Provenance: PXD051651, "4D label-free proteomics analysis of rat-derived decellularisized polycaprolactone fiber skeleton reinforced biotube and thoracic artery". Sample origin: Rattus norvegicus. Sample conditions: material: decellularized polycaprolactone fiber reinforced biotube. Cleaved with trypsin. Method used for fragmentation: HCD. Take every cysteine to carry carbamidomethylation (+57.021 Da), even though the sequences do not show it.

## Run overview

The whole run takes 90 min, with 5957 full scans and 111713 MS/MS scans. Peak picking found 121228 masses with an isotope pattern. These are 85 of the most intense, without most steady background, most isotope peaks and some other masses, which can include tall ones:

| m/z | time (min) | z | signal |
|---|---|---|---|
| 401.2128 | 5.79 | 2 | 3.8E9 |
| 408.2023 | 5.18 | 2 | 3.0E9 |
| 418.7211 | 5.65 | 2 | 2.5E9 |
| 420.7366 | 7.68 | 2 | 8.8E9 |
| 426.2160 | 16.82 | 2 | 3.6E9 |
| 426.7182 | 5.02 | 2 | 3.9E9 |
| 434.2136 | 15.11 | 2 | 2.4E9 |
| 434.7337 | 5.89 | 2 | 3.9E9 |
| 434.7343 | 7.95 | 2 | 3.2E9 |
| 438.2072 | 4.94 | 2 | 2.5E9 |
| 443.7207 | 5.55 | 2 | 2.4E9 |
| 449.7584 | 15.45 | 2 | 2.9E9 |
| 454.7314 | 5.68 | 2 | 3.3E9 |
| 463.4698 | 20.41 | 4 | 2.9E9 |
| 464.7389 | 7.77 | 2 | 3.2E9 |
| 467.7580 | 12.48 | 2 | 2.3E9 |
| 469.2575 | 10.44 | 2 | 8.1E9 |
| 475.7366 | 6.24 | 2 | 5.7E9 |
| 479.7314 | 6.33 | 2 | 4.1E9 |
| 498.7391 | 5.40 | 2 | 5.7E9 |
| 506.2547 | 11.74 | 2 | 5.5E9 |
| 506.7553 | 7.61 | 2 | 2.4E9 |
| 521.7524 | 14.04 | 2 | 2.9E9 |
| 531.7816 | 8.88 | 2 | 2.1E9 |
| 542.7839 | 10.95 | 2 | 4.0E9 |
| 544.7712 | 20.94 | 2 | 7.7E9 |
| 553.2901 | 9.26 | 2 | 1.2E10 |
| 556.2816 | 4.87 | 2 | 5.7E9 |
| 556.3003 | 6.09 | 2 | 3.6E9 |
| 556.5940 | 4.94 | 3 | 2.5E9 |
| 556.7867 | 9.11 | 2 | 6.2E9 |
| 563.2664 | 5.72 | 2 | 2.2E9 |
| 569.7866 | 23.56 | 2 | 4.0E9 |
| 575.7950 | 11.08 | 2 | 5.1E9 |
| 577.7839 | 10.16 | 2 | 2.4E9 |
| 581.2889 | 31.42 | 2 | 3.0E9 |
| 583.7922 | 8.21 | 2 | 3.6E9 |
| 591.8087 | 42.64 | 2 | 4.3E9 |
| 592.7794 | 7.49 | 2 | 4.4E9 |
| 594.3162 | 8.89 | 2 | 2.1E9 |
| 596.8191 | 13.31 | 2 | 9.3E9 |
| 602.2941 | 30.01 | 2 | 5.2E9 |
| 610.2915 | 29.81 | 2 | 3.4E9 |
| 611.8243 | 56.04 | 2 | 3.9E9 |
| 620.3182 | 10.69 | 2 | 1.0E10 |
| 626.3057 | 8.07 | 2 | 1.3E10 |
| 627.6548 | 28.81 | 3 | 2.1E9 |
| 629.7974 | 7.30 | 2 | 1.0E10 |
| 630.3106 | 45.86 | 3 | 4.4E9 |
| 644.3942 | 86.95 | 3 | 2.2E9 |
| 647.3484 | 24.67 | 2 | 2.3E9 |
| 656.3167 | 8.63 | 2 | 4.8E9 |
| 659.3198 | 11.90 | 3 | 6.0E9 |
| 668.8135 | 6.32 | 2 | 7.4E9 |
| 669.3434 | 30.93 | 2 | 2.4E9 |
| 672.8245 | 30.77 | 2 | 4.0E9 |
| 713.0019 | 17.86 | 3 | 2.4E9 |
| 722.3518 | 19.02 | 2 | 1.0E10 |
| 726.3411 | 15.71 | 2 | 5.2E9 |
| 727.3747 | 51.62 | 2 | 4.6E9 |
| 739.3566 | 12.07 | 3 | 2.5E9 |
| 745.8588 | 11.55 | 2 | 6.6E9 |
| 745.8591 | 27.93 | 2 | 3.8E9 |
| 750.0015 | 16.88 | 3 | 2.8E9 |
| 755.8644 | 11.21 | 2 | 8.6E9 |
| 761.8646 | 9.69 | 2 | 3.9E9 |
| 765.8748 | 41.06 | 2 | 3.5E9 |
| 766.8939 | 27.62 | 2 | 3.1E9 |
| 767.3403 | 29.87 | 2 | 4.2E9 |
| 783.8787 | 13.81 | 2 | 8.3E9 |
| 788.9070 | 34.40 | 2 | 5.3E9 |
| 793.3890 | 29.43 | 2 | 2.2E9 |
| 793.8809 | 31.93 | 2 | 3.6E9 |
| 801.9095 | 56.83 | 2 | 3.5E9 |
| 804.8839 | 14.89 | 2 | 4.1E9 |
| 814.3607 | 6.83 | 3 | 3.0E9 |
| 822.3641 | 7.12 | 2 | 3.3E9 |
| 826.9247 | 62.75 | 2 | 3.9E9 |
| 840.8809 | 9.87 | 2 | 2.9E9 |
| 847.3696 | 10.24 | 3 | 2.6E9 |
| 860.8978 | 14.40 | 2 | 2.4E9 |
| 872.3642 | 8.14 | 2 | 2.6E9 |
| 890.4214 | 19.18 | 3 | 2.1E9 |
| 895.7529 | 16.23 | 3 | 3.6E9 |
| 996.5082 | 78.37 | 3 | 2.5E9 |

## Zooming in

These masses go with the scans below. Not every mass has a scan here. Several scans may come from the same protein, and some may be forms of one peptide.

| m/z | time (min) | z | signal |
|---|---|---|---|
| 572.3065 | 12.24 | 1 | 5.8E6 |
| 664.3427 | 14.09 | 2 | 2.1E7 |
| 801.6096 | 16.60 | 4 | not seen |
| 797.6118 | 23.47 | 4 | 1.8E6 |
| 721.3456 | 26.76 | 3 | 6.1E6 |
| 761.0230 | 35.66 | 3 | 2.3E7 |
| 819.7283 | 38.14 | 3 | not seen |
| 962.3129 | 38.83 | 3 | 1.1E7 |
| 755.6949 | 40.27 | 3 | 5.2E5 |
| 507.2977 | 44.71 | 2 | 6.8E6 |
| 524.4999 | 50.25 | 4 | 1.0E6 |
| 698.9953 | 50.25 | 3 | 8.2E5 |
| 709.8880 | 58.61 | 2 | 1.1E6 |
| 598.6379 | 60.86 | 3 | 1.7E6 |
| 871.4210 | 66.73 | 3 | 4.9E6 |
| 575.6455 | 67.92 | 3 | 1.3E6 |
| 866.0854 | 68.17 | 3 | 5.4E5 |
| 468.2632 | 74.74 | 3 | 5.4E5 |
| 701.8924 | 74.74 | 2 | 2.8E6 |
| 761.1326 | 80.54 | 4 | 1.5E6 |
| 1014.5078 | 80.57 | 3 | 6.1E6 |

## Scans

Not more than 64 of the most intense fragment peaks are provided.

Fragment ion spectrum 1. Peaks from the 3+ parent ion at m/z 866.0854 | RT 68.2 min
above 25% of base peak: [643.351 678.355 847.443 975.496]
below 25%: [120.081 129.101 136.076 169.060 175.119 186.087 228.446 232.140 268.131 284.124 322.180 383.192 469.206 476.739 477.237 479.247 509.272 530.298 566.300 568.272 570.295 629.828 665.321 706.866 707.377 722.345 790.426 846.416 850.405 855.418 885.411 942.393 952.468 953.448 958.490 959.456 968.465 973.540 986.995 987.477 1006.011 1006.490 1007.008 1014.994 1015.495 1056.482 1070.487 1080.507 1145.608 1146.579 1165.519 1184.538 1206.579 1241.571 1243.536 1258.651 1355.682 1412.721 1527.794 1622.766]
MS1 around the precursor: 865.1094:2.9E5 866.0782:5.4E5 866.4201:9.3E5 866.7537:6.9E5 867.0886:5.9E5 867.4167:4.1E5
Fragment ions: 120.081 [imm F]; 136.076 [imm Y]; 169.060 [b2-NH3]; 175.119 [y1]; 186.087 [b2]; 232.140 [y2]; 268.131 [GPP(+15.99) internal]; 284.124 [PGE internal]; 322.180 [y6++]; 383.192 [PGEV internal]; 469.206 [b5]; 509.272 [PP(+15.99)GLQ internal]; 530.298 [y5]; 568.272 [b6]; 629.828 [y12++]; 643.351 [y6]; 678.355 [y13++]; 706.866 [y14++]; 722.345 [b8]; 790.426 [y7]; 847.443 [y8]; 850.405 [b9]; 975.496 [y9]; 1006.490 [y20-NH3++]; 1014.994 [y20++]; 1015.495 [y20++ 13C]; 1070.487 [b11]; 1145.608 [y11]; 1184.538 [b12]; 1258.651 [y12]; 1412.721 [y14]
First choice: GQPGEVGPQGYNGPP(+15.99)GLQGFP(+15.99)GLQGR
Probability: 90%
Protein: Collagen type IV alpha 2 chain (Col4a2, F1M6Q3)

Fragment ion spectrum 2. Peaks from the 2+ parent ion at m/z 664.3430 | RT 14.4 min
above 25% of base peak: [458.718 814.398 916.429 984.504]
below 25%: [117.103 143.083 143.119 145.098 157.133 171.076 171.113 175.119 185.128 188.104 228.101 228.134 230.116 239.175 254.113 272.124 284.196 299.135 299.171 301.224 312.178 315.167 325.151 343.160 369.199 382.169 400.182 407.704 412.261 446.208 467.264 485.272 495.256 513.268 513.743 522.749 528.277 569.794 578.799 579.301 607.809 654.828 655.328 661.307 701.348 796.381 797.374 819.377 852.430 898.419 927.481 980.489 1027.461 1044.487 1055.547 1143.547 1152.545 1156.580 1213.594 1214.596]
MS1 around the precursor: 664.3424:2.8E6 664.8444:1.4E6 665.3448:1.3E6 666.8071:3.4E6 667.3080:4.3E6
Fragment ions: 143.119 [AV-CO internal]; 157.133 [a2]; 171.113 [AV internal]; 175.119 [y1]; 185.128 [b2]; 228.134 [VQ internal]; 284.196 [b3]; 299.171 [AVQ internal]; 458.718 [y9++]; 513.743 [y10-H2O++]; 522.749 [y10++]; 661.307 [y6]; 819.377 [y8]; 852.430 [y9-CH4SO]; 898.419 [y9-H2O]; 916.429 [y9]; 980.489 [y10-CH4SO]; 1027.461 [y10-NH3]; 1044.487 [y10]; 1143.547 [y11]; 1214.596 [y12]
First choice: IAVQPGTM(+15.99)GPQGR
Probability: 99%
Protein: Collagen type IV alpha 2 chain (Col4a2, F1M6Q3)

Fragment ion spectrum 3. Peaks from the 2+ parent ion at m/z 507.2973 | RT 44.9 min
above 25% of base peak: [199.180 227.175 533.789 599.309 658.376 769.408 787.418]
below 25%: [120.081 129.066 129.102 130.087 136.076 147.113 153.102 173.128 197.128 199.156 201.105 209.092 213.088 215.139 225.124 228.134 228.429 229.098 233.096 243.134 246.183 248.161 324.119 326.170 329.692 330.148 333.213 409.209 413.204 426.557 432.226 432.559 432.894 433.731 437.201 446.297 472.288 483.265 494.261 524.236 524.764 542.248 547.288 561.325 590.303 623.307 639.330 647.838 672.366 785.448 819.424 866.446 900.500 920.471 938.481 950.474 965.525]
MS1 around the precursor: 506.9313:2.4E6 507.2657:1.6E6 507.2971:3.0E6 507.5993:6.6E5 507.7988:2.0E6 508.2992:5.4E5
Fragment ions: 129.102 [y1-H2O]; 130.087 [y1-NH3]; 147.113 [y1]; 199.180 [a2]; 213.088 [PD internal]; 215.139 [y4-NH3++]; 225.124 [IE-H2O internal]; 227.175 [b2]; 243.134 [IE internal]; 246.183 [y2]; 326.170 [PDL internal]; 329.692 [y6++]; 333.213 [y3]; 413.204 [PDLS internal]; 446.297 [y4]; 561.325 [y5]; 658.376 [y6]; 769.408 [y7-H2O]; 787.418 [y7]; 900.500 [y8]
First choice: IIEPDLSVK
Probability: 99%
Protein: Voltage-gated hydrogen channel 1 (Hvcn1, A0ABK0LHD5)

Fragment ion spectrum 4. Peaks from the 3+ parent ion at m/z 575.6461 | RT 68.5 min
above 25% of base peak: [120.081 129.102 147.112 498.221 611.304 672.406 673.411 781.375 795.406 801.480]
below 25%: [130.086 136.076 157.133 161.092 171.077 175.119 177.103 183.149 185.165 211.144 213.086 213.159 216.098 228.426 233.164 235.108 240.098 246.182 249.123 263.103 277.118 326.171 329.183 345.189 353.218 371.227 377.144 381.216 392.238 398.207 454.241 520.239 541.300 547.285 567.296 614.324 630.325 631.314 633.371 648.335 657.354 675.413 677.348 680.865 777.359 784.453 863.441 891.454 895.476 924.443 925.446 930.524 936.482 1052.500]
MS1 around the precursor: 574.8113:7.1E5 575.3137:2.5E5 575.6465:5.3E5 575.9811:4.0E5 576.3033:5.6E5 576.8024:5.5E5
Fragment ions: 120.081 [imm F]; 129.102 [y1-H2O]; 130.086 [y1-NH3]; 147.112 [y1]; 185.165 [LV-CO internal]; 213.159 [LV internal]; 216.098 [SQ internal]; 246.182 [y2]; 249.123 [TF internal]; 277.118 [FE internal]; 329.183 [SQL internal]; 392.238 [y7-H2O++]; 398.207 [b7++]; 520.239 [PSSTF internal]; 547.285 [b5]; 630.325 [b6-H2O]; 631.314 [b6-NH3]; 648.335 [b6]; 673.411 [y6]; 784.453 [y7-NH3]; 795.406 [b7]; 801.480 [y7]; 924.443 [b8]; 925.446 [b8 13C]; 930.524 [y8]; 1052.500 [b9]
First choice: KFPSSTFEQVSQLVK
Probability: 99%
Protein: Vitamin D-binding protein (Gc, P04276)

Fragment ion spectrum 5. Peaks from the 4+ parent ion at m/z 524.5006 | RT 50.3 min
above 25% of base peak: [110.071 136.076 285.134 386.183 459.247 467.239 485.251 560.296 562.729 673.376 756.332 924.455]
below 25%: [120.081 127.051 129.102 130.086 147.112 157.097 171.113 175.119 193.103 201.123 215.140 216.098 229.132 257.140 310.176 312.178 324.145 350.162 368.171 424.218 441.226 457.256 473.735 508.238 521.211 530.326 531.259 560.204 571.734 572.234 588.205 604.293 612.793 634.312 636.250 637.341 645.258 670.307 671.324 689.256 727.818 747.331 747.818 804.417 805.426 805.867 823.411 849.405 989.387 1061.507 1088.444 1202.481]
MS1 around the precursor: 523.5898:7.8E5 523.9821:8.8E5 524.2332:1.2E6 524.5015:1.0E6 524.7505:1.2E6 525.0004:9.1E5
Fragment ions: 110.071 [imm H]; 120.081 [imm F]; 129.102 [y1-H2O]; 130.086 [y1-NH3]; 136.076 [imm Y]; 147.112 [y1]; 157.097 [VG internal]; 201.123 [TV internal]; 257.140 [a2]; 285.134 [b2]; 310.176 [y2]; 368.171 [b3-H2O]; 386.183 [b3]; 424.218 [y3]; 457.256 [a4]; 467.239 [b4-H2O]; 485.251 [b4]; 531.259 [y8++]; 604.293 [y15+++]; 612.793 [y9++]; 670.307 [y10++]; 727.818 [y11++]; 747.331 [y12-H2O++]; 747.818 [y12-NH3++]; 756.332 [y12++]; 805.867 [y13++]; 823.411 [y6]; 924.455 [y7]; 1061.507 [y8]
First choice: HFTVVGDDYHTWNVNYK
Probability: 90%
Protein: Voltage-gated hydrogen channel 1 (Hvcn1, A0ABK0LHD5)
Probably mixed in: PSQMEHAMETM(+15.99)MLTFHR (4+), giving 175.119 [y1]; 312.178 [y2]; 459.247 [y3]; 560.296 [y4]; 673.376 [y5]; 804.417 [y6]

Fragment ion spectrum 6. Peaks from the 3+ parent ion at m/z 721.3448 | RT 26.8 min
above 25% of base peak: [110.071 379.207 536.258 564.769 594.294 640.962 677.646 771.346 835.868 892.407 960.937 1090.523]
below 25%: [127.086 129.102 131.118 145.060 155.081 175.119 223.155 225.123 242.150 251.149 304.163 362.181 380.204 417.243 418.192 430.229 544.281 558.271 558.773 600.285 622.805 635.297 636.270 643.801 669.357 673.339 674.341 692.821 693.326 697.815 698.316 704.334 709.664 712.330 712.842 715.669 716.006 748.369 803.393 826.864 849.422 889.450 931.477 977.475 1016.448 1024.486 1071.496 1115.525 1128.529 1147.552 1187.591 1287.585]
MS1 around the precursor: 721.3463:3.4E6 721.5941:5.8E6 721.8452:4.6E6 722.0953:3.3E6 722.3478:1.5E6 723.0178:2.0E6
Fragment ions: 110.071 [imm H]; 175.119 [y1]; 225.123 [b2-NH3]; 242.150 [b2]; 304.163 [y2]; 362.181 [b3-NH3]; 379.207 [b3]; 417.243 [y3]; 640.962 [y15+++]; 674.341 [y5]; 697.815 [y11++]; 698.316 [y11++ 13C]; 715.669 [parent-NH3+++]; 716.006 [parent-NH3+++ 13C]; 771.346 [y12++]; 803.393 [y6]; 826.864 [y13-H2O++]; 835.868 [y13++]; 892.407 [y14++]; 931.477 [y7]; 960.937 [y15++]; 1016.448 [y16-NH3++]; 1147.552 [y9]
First choice: IQHLEFSCSEKEQEIER
Probability: 99%
Protein: Voltage-gated hydrogen channel 1 (Hvcn1, A0ABK0LHD5)

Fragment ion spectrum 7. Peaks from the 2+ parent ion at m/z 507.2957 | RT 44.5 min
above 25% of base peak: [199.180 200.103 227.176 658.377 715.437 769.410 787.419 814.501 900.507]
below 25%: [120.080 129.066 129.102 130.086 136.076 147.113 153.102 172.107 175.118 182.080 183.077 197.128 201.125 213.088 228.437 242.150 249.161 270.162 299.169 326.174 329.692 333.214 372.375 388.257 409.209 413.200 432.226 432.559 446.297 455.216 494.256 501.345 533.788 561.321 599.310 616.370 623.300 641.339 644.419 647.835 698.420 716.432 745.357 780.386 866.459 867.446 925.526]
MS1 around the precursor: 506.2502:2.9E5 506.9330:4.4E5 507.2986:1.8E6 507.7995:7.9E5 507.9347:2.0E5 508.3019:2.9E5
The same precursor as scan 3 and at about the same time. The peaks in common include scan 3's y1, y3, y4, y5, y6, y6++, y7 and y8.
Fragment ions: 129.102 [y1-H2O]; 130.086 [y1-NH3]; 147.113 [y1]; 199.180 [a2]; 201.125 [LS internal]; 213.088 [PD internal]; 227.176 [b2]; 329.692 [y6++]; 333.214 [y3]; 413.200 [PDLS internal]; 446.297 [y4]; 455.216 [IEPD internal]; 561.321 [y5]; 658.377 [y6]; 769.410 [y7-H2O]; 787.419 [y7]; 900.507 [y8]
First choice: IIEPDLSVK
Probability: 99%
Protein: Voltage-gated hydrogen channel 1 (Hvcn1, A0ABK0LHD5)

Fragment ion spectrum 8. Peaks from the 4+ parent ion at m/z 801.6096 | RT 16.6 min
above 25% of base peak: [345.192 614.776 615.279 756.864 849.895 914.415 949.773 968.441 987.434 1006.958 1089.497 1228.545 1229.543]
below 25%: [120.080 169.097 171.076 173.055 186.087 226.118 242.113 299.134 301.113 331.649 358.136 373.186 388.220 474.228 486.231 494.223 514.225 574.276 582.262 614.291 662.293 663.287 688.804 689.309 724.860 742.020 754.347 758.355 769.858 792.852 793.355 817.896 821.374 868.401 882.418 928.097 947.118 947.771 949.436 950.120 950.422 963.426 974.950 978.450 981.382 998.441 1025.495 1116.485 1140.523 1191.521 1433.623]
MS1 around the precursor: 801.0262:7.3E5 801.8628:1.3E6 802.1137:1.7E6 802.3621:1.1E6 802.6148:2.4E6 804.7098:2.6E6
Fragment ions: 173.055 [b2]; 242.113 [PGS internal]; 301.113 [b3]; 331.649 [y6++]; 345.192 [y3]; 358.136 [b4]; 662.293 [y6]; 688.804 [b14++]; 689.309 [b14++ 13C]; 724.860 [y15-CH4SO++]; 756.864 [y15++]; 758.355 [y7-NH3]; 817.896 [y17-CH4SO++]; 821.374 [y16++]; 849.895 [y17++]; 882.418 [y18-CH4SO++]; 914.415 [y18++]; 949.436 [y28+++]; 949.773 [y28+++ 13C]; 968.441 [y29+++]; 978.450 [y19++]; 981.382 [b10]; 998.441 [y20-NH3++]; 1006.958 [y20++]; 1025.495 [y11-CH4SO]; 1089.497 [y11]; 1140.523 [y23++]; 1191.521 [b12]
First choice: GDQGPM(+15.99)GHQGPIGQEGEP(+15.99)GRPGSP(+15.99)GLP(+15.99)GM(+15.99)P(+15.99)GR
Probability: 15%
Other contenders: GDQGP(+15.99)MGHQGPIGQEGEPGRP(+15.99)GSP(+15.99)GLP(+15.99)GM(+15.99)P(+15.99)GR (confidence 10%); GDQGP(+15.99)MGHQGPIGQEGEP(+15.99)GRPGSP(+15.99)GLP(+15.99)GM(+15.99)P(+15.99)GR (confidence 10%)
Protein: Collagen type IV alpha 2 chain (Col4a2, F1M6Q3), if the peptide is right

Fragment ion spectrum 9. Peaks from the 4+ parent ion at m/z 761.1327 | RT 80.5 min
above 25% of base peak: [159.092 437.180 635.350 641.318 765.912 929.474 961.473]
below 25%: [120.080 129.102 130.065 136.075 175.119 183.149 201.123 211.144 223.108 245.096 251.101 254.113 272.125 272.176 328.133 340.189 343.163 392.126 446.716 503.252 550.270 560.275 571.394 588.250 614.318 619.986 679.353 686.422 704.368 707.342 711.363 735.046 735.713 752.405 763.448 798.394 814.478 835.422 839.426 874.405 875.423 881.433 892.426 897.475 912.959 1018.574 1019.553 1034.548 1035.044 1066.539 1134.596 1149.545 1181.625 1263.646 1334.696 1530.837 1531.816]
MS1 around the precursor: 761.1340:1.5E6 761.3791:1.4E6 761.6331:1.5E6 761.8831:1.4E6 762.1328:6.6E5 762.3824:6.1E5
Fragment ions: 136.075 [imm Y]; 159.092 [imm W]; 175.119 [y1]; 183.149 [PL-CO internal]; 201.123 [LS internal]; 211.144 [PL internal]; 223.108 [a2]; 245.096 [PM(+15.99) internal]; 251.101 [b2]; 437.180 [b3]; 550.270 [b4]; 588.250 [PM(+15.99)M(+15.99)PV internal]; 635.350 [y5]; 641.318 [y16+++]; 711.363 [y18+++]; 735.046 [y19+++]; 763.448 [y6]; 765.912 [y13++]; 839.426 [y14++]; 892.426 [b8-H2O]; 912.959 [y15++]; 929.474 [y16-CH4SO++]; 961.473 [y16++]; 1034.548 [y18-CH4SO++]; 1035.044 [y18-CH4SO++ 13C]; 1066.539 [y18++]; 1134.596 [y9]; 1263.646 [y10]; 1334.696 [y11]; 1530.837 [y13]
First choice: SYWLSTTAPLPM(+15.99)M(+15.99)PVAEEEIKPYISR
Probability: 99%
Protein: Collagen type IV alpha 2 chain (Col4a2, F1M6Q3)

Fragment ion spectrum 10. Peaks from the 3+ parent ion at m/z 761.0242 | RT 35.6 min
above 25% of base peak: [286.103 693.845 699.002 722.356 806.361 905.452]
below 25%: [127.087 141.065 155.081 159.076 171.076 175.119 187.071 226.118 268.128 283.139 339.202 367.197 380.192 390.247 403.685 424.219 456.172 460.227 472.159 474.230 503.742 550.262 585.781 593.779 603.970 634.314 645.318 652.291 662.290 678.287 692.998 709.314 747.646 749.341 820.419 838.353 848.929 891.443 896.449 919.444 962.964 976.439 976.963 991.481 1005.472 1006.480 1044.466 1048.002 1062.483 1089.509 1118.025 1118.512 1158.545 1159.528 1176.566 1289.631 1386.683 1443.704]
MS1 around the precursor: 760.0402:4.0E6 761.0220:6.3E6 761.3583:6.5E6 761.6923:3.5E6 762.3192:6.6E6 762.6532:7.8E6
Fragment ions: 127.087 [GP-CO internal]; 155.081 [GP internal]; 159.076 [a2]; 171.076 [P(+15.99)G internal]; 175.119 [y1]; 187.071 [b2]; 268.128 [P(+15.99)GP internal]; 286.103 [P(+15.99)GD internal]; 367.197 [P(+15.99)GPV internal]; 390.247 [y3]; 403.685 [y7++]; 424.219 [P(+15.99)GPVG internal]; 456.172 [P(+15.99)GDP(+15.99)G internal]; 460.227 [y8++]; 503.742 [y9++]; 634.314 [y5]; 645.318 [y12++]; 693.845 [y13++]; 699.002 [y21+++]; 722.356 [y14++]; 749.341 [y6]; 806.361 [y7]; 820.419 [y16++]; 838.353 [b9]; 848.929 [y17++]; 896.449 [y18-H2O++]; 905.452 [y18++]; 919.444 [y8]; 962.964 [y19++]; 991.481 [y20++]; 1006.480 [y9]; 1048.002 [y21++]; 1289.631 [y12]; 1386.683 [y13]; 1443.704 [y14]
First choice: GEP(+15.99)GDP(+15.99)GPVGPP(+15.99)GLSIGDEDSKR
Probability: 75%
Protein: Collagen type IV alpha 2 chain (Col4a2, F1M6Q3), if the peptide is right

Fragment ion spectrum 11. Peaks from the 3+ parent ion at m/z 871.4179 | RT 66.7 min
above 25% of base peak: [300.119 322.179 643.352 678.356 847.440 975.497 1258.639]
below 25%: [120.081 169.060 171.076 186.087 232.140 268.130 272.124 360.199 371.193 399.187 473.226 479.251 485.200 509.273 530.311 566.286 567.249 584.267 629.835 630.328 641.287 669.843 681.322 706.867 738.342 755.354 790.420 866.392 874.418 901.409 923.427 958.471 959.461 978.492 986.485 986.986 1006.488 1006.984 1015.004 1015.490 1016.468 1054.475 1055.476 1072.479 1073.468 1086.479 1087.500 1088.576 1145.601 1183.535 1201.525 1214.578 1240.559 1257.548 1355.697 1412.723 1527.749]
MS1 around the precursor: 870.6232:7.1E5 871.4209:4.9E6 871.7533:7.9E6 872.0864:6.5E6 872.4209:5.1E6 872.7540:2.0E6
Relative to scan 1, the neutral mass is about 16.00 Da heavier. Recurring here: scan 1's y9, y11, y12, y12++, y13++, y14, y14++ and y20++. Moved by the same mass: that scan's b5 to 485.200, b6 to 584.267, b8 to 738.342, b9 to 866.392, b11 to 1086.479.
Fragment ions: 120.081 [imm F]; 169.060 [b2-NH3]; 171.076 [P(+15.99)G internal]; 186.087 [b2]; 232.140 [y2]; 268.130 [GPP(+15.99) internal]; 300.119 [P(+15.99)GE internal]; 322.179 [y6++]; 360.199 [y3]; 399.187 [P(+15.99)GEV internal]; 485.200 [b5]; 509.273 [PP(+15.99)GLQ internal]; 530.311 [y5]; 584.267 [b6]; 629.835 [y12++]; 641.287 [b7]; 643.352 [y6]; 669.843 [y13-NH3++]; 678.356 [y13++]; 706.867 [y14++]; 738.342 [b8]; 790.420 [y7]; 847.440 [y8]; 866.392 [b9]; 923.427 [b10]; 958.471 [y9-NH3]; 975.497 [y9]; 986.485 [y19++]; 986.986 [y19++ 13C]; 1006.488 [y20-NH3++]; 1006.984 [y20-NH3++ 13C]; 1015.004 [y20++]; 1086.479 [b11]; 1088.576 [y10]; 1145.601 [y11]; 1257.548 [b13]; 1258.639 [y12]; 1355.697 [y13]; 1412.723 [y14]
First choice: GQP(+15.99)GEVGPQGYNGPP(+15.99)GLQGFP(+15.99)GLQGR
Probability: 70%
Protein: Collagen type IV alpha 2 chain (Col4a2, F1M6Q3), if the peptide is right

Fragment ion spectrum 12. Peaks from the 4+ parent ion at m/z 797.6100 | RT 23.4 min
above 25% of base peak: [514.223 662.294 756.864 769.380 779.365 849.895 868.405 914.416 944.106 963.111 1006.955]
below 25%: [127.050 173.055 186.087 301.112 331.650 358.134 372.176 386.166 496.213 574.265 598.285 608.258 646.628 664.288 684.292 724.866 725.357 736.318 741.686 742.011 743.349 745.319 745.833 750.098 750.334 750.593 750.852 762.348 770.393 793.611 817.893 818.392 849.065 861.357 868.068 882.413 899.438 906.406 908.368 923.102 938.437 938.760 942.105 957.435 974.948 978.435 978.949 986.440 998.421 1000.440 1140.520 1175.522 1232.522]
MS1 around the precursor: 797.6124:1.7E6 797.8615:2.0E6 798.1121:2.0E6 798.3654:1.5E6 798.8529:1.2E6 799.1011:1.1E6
Fragment ions: 173.055 [b2]; 186.087 [QG internal]; 301.112 [b3]; 331.650 [y6++]; 358.134 [b4]; 608.258 [b13-NH3++]; 662.294 [y6]; 724.866 [y15-CH4SO++]; 736.318 [b15-H2O++]; 741.686 [y22+++]; 745.319 [b15++]; 756.864 [y15++]; 817.893 [y17-CH4SO++]; 818.392 [y17-CH4SO++ 13C]; 849.065 [y25+++]; 849.895 [y17++]; 868.068 [y26+++]; 868.405 [y26+++ 13C]; 882.413 [y18-CH4SO++]; 908.368 [b9]; 914.416 [y18++]; 944.106 [y28+++]; 963.111 [y29+++]; 978.435 [y19++]; 1006.955 [y20++]; 1140.520 [y23++]; 1175.522 [b12]
First choice: GDQGPMGHQGPIGQEGEPGRP(+15.99)GSP(+15.99)GLP(+15.99)GM(+15.99)P(+15.99)GR
Probability: 10%
Other contenders: GDQGPMGHQGPIGQEGEP(+15.99)GRPGSP(+15.99)GLP(+15.99)GM(+15.99)P(+15.99)GR (confidence 10%); GDQGPMGHQGPIGQEGEP(+15.99)GRP(+15.99)GSPGLP(+15.99)GM(+15.99)P(+15.99)GR (confidence 10%)
Protein: Collagen type IV alpha 2 chain (Col4a2, F1M6Q3), if the peptide is right

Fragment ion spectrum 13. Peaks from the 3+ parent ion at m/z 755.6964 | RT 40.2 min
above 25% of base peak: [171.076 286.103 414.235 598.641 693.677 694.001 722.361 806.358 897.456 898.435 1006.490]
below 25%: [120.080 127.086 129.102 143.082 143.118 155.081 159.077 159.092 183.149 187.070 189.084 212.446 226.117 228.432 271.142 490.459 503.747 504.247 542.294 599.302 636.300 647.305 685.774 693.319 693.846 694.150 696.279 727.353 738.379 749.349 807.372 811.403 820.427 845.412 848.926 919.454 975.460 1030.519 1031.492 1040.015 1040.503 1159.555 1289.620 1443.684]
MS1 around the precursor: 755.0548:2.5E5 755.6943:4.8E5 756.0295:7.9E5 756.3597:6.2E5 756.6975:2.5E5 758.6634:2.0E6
Fragment ions: 159.077 [a2]; 187.070 [b2]; 286.103 [P(+15.99)GD internal]; 503.747 [y9++]; 504.247 [y9++ 13C]; 693.677 [y21+++]; 693.846 [y13++]; 722.361 [y14++]; 749.349 [y6]; 806.358 [y7]; 811.403 [y16-H2O++]; 820.427 [y16++]; 848.926 [y17++]; 897.456 [y18++]; 919.454 [y8]; 1006.490 [y9]; 1031.492 [y21-NH3++]; 1040.015 [y21++]; 1159.555 [y11-NH3]; 1289.620 [y12]; 1443.684 [y14]
First choice: GEP(+15.99)GDPGPVGPP(+15.99)GLSIGDEDSKR
Probability: 35%
Protein: Collagen type IV alpha 2 chain (Col4a2, F1M6Q3), if the peptide is right

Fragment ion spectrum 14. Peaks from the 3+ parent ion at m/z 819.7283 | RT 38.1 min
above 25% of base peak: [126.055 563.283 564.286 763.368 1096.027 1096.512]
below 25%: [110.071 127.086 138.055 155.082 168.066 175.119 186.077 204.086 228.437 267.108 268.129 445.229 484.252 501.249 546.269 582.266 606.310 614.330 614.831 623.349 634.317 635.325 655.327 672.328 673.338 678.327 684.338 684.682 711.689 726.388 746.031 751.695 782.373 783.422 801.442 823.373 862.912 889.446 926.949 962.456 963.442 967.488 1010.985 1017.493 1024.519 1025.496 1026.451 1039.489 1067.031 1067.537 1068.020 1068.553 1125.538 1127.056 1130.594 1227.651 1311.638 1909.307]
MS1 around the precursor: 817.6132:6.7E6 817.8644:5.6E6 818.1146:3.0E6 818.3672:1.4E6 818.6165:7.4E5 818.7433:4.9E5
Fragment ions: -
First choice: unknown

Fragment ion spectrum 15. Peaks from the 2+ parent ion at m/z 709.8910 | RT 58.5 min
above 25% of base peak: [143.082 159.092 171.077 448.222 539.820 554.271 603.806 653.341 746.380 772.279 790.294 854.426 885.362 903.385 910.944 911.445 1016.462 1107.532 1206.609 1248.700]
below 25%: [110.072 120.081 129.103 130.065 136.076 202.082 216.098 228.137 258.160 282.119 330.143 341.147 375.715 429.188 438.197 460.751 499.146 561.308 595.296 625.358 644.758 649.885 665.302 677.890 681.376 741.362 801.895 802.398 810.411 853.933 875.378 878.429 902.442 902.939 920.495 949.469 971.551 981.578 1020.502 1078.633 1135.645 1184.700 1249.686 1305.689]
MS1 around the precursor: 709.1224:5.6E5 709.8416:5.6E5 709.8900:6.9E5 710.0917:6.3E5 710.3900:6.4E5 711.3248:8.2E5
Fragment ions: 129.103 [y1-H2O]; 143.082 [a2]; 171.077 [b2]; 341.147 [b4]; 438.197 [b5]; 448.222 [y4]; 539.820 [y10++]; 561.308 [y5]; 681.376 [y13++]; 971.551 [b10]; 981.578 [y9]; 1078.633 [y10]; 1135.645 [y11]; 1248.700 [y12]
First choice: GP(+15.99)P(+15.99)GPPPLILP(+15.99)GMK
Probability: 75%
Other contenders: GP(+15.99)P(+15.99)GPPPLILPGM(+15.99)K (confidence 10%)
Protein: Collagen type IV alpha 2 chain (Col4a2, F1M6Q3)

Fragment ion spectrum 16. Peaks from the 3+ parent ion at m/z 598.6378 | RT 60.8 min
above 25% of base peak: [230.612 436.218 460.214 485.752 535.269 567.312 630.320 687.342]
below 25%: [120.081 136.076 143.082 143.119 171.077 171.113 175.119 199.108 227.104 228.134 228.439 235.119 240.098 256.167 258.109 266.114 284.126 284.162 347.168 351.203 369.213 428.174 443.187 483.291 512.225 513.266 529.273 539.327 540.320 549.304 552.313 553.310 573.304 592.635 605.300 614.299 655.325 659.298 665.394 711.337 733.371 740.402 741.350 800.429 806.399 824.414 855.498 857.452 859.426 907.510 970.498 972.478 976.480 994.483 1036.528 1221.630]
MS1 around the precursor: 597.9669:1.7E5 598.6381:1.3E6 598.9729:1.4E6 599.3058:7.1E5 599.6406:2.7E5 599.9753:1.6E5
Fragment ions: 143.082 [P(+15.99)G-CO internal]; 143.119 [LG-CO internal]; 171.077 [P(+15.99)G internal]; 171.113 [LG internal]; 175.119 [y1]; 228.134 [GLG internal]; 230.612 [y4++]; 240.098 [P(+15.99)GS-H2O internal]; 258.109 [P(+15.99)GS internal]; 266.114 [b3-H2O]; 284.126 [b3]; 284.162 [GLP(+15.99) internal]; 347.168 [y3]; 436.218 [b5-H2O]; 443.187 [y4-NH3]; 460.214 [y4]; 485.752 [y10++]; 529.273 [y11++]; 549.304 [b6-H2O]; 567.312 [b6]; 573.304 [y5]; 592.635 [parent-H2O+++]; 605.300 [y13-H2O++]; 614.299 [y13++]; 630.320 [y6]; 687.342 [y7]; 800.429 [y8]; 806.399 [b9-H2O]; 824.414 [b9]; 857.452 [y9]; 970.498 [y10]; 976.480 [b11-H2O]; 994.483 [b11]; 1221.630 [b14]
First choice: EGPLGLP(+15.99)GSP(+15.99)GLGGLP(+15.99)GDR
Probability: 70%
Protein: Collagen type IV alpha 2 chain (Col4a2, F1M6Q3), if the peptide is right

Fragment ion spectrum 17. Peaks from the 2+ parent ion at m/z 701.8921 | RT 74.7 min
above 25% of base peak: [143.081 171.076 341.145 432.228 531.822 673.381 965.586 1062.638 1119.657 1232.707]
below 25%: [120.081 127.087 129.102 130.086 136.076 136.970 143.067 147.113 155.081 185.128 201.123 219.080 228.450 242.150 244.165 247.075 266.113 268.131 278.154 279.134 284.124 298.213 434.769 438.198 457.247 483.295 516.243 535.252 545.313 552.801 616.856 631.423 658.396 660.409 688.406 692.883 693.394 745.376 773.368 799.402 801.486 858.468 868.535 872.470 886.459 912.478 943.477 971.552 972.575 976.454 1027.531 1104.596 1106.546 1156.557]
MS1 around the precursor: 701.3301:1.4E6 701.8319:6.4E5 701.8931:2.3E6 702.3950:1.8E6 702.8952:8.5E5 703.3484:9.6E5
Fragment ions: 127.087 [GP-CO internal]; 129.102 [y1-H2O]; 130.086 [y1-NH3]; 143.081 [a2]; 147.113 [y1]; 155.081 [GP internal]; 171.076 [b2]; 266.113 [b3-H2O]; 268.131 [P(+15.99)GP internal]; 278.154 [y2]; 284.124 [b3]; 341.145 [b4]; 432.228 [y4]; 434.769 [y8++]; 438.198 [b5]; 483.295 [y9++]; 531.822 [y10++]; 535.252 [b6]; 545.313 [y5]; 616.856 [y12++]; 658.396 [y6]; 673.381 [y13++]; 692.883 [parent-H2O++]; 858.468 [b9]; 868.535 [y8]; 965.586 [y9]; 971.552 [b10]; 1062.638 [y10]; 1119.657 [y11]; 1232.707 [y12]
First choice: GP(+15.99)P(+15.99)GPPPLILPGMK
Probability: 90%
Protein: Collagen type IV alpha 2 chain (Col4a2, F1M6Q3)

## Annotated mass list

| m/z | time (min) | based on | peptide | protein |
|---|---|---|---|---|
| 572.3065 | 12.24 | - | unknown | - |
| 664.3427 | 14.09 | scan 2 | IAVQPGTM(+15.99)GPQGR | Col4a2 |
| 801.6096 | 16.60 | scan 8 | GDQGPM(+15.99)GHQGPIGQEGEP(+15.99)GRPGSP(+15.99)GLP(+15.99)GM(+15.99)P(+15.99)GR (only a guess) | Col4a2, if the peptide is right |
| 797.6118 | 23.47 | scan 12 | GDQGPMGHQGPIGQEGEPGRP(+15.99)GSP(+15.99)GLP(+15.99)GM(+15.99)P(+15.99)GR (only a guess) | Col4a2, if the peptide is right |
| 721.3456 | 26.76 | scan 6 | IQHLEFSCSEKEQEIER | Hvcn1 |
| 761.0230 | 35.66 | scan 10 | GEP(+15.99)GDP(+15.99)GPVGPP(+15.99)GLSIGDEDSKR (uncertain) | Col4a2, if the peptide is right |
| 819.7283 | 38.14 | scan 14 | unknown | - |
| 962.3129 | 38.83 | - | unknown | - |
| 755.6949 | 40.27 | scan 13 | GEP(+15.99)GDPGPVGPP(+15.99)GLSIGDEDSKR (only a guess) | Col4a2, if the peptide is right |
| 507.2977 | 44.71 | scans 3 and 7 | IIEPDLSVK | Hvcn1 |
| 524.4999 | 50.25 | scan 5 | HFTVVGDDYHTWNVNYK | Hvcn1 |
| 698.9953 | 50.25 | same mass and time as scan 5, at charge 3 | HFTVVGDDYHTWNVNYK | Hvcn1 |
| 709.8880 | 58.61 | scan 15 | GP(+15.99)P(+15.99)GPPPLILP(+15.99)GMK (site uncertain) | Col4a2 |
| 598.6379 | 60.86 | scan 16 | EGPLGLP(+15.99)GSP(+15.99)GLGGLP(+15.99)GDR (uncertain) | Col4a2, if the peptide is right |
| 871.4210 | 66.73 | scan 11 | GQP(+15.99)GEVGPQGYNGPP(+15.99)GLQGFP(+15.99)GLQGR (uncertain) | Col4a2, if the peptide is right |
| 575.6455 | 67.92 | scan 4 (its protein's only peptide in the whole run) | KFPSSTFEQVSQLVK | Gc (rests on one peptide) |
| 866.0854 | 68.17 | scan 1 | GQPGEVGPQGYNGPP(+15.99)GLQGFP(+15.99)GLQGR | Col4a2 |
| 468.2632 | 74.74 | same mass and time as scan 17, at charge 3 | GP(+15.99)P(+15.99)GPPPLILPGMK | Col4a2 |
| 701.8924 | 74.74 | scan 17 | GP(+15.99)P(+15.99)GPPPLILPGMK | Col4a2 |
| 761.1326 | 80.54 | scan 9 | SYWLSTTAPLPM(+15.99)M(+15.99)PVAEEEIKPYISR | Col4a2 |
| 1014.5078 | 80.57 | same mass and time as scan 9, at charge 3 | SYWLSTTAPLPM(+15.99)M(+15.99)PVAEEEIKPYISR | Col4a2 |

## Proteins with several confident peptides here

- Scans 1, 2, 9, 15 and 17: 4 peptides of Collagen type IV alpha 2 chain (Col4a2, F1M6Q3). These scans cover residues 61-86, 969-982, 1392-1404 and 1559-1584 of its 1707 residues. Scans 8, 10, 11, 12, 13 and 16 may belong here too.
- Scans 3, 5, 6 and 7: 3 peptides of Voltage-gated hydrogen channel 1 (Hvcn1, A0ABK0LHD5). These scans cover residues 43-59, 138-146 and 256-272 of its 289 residues.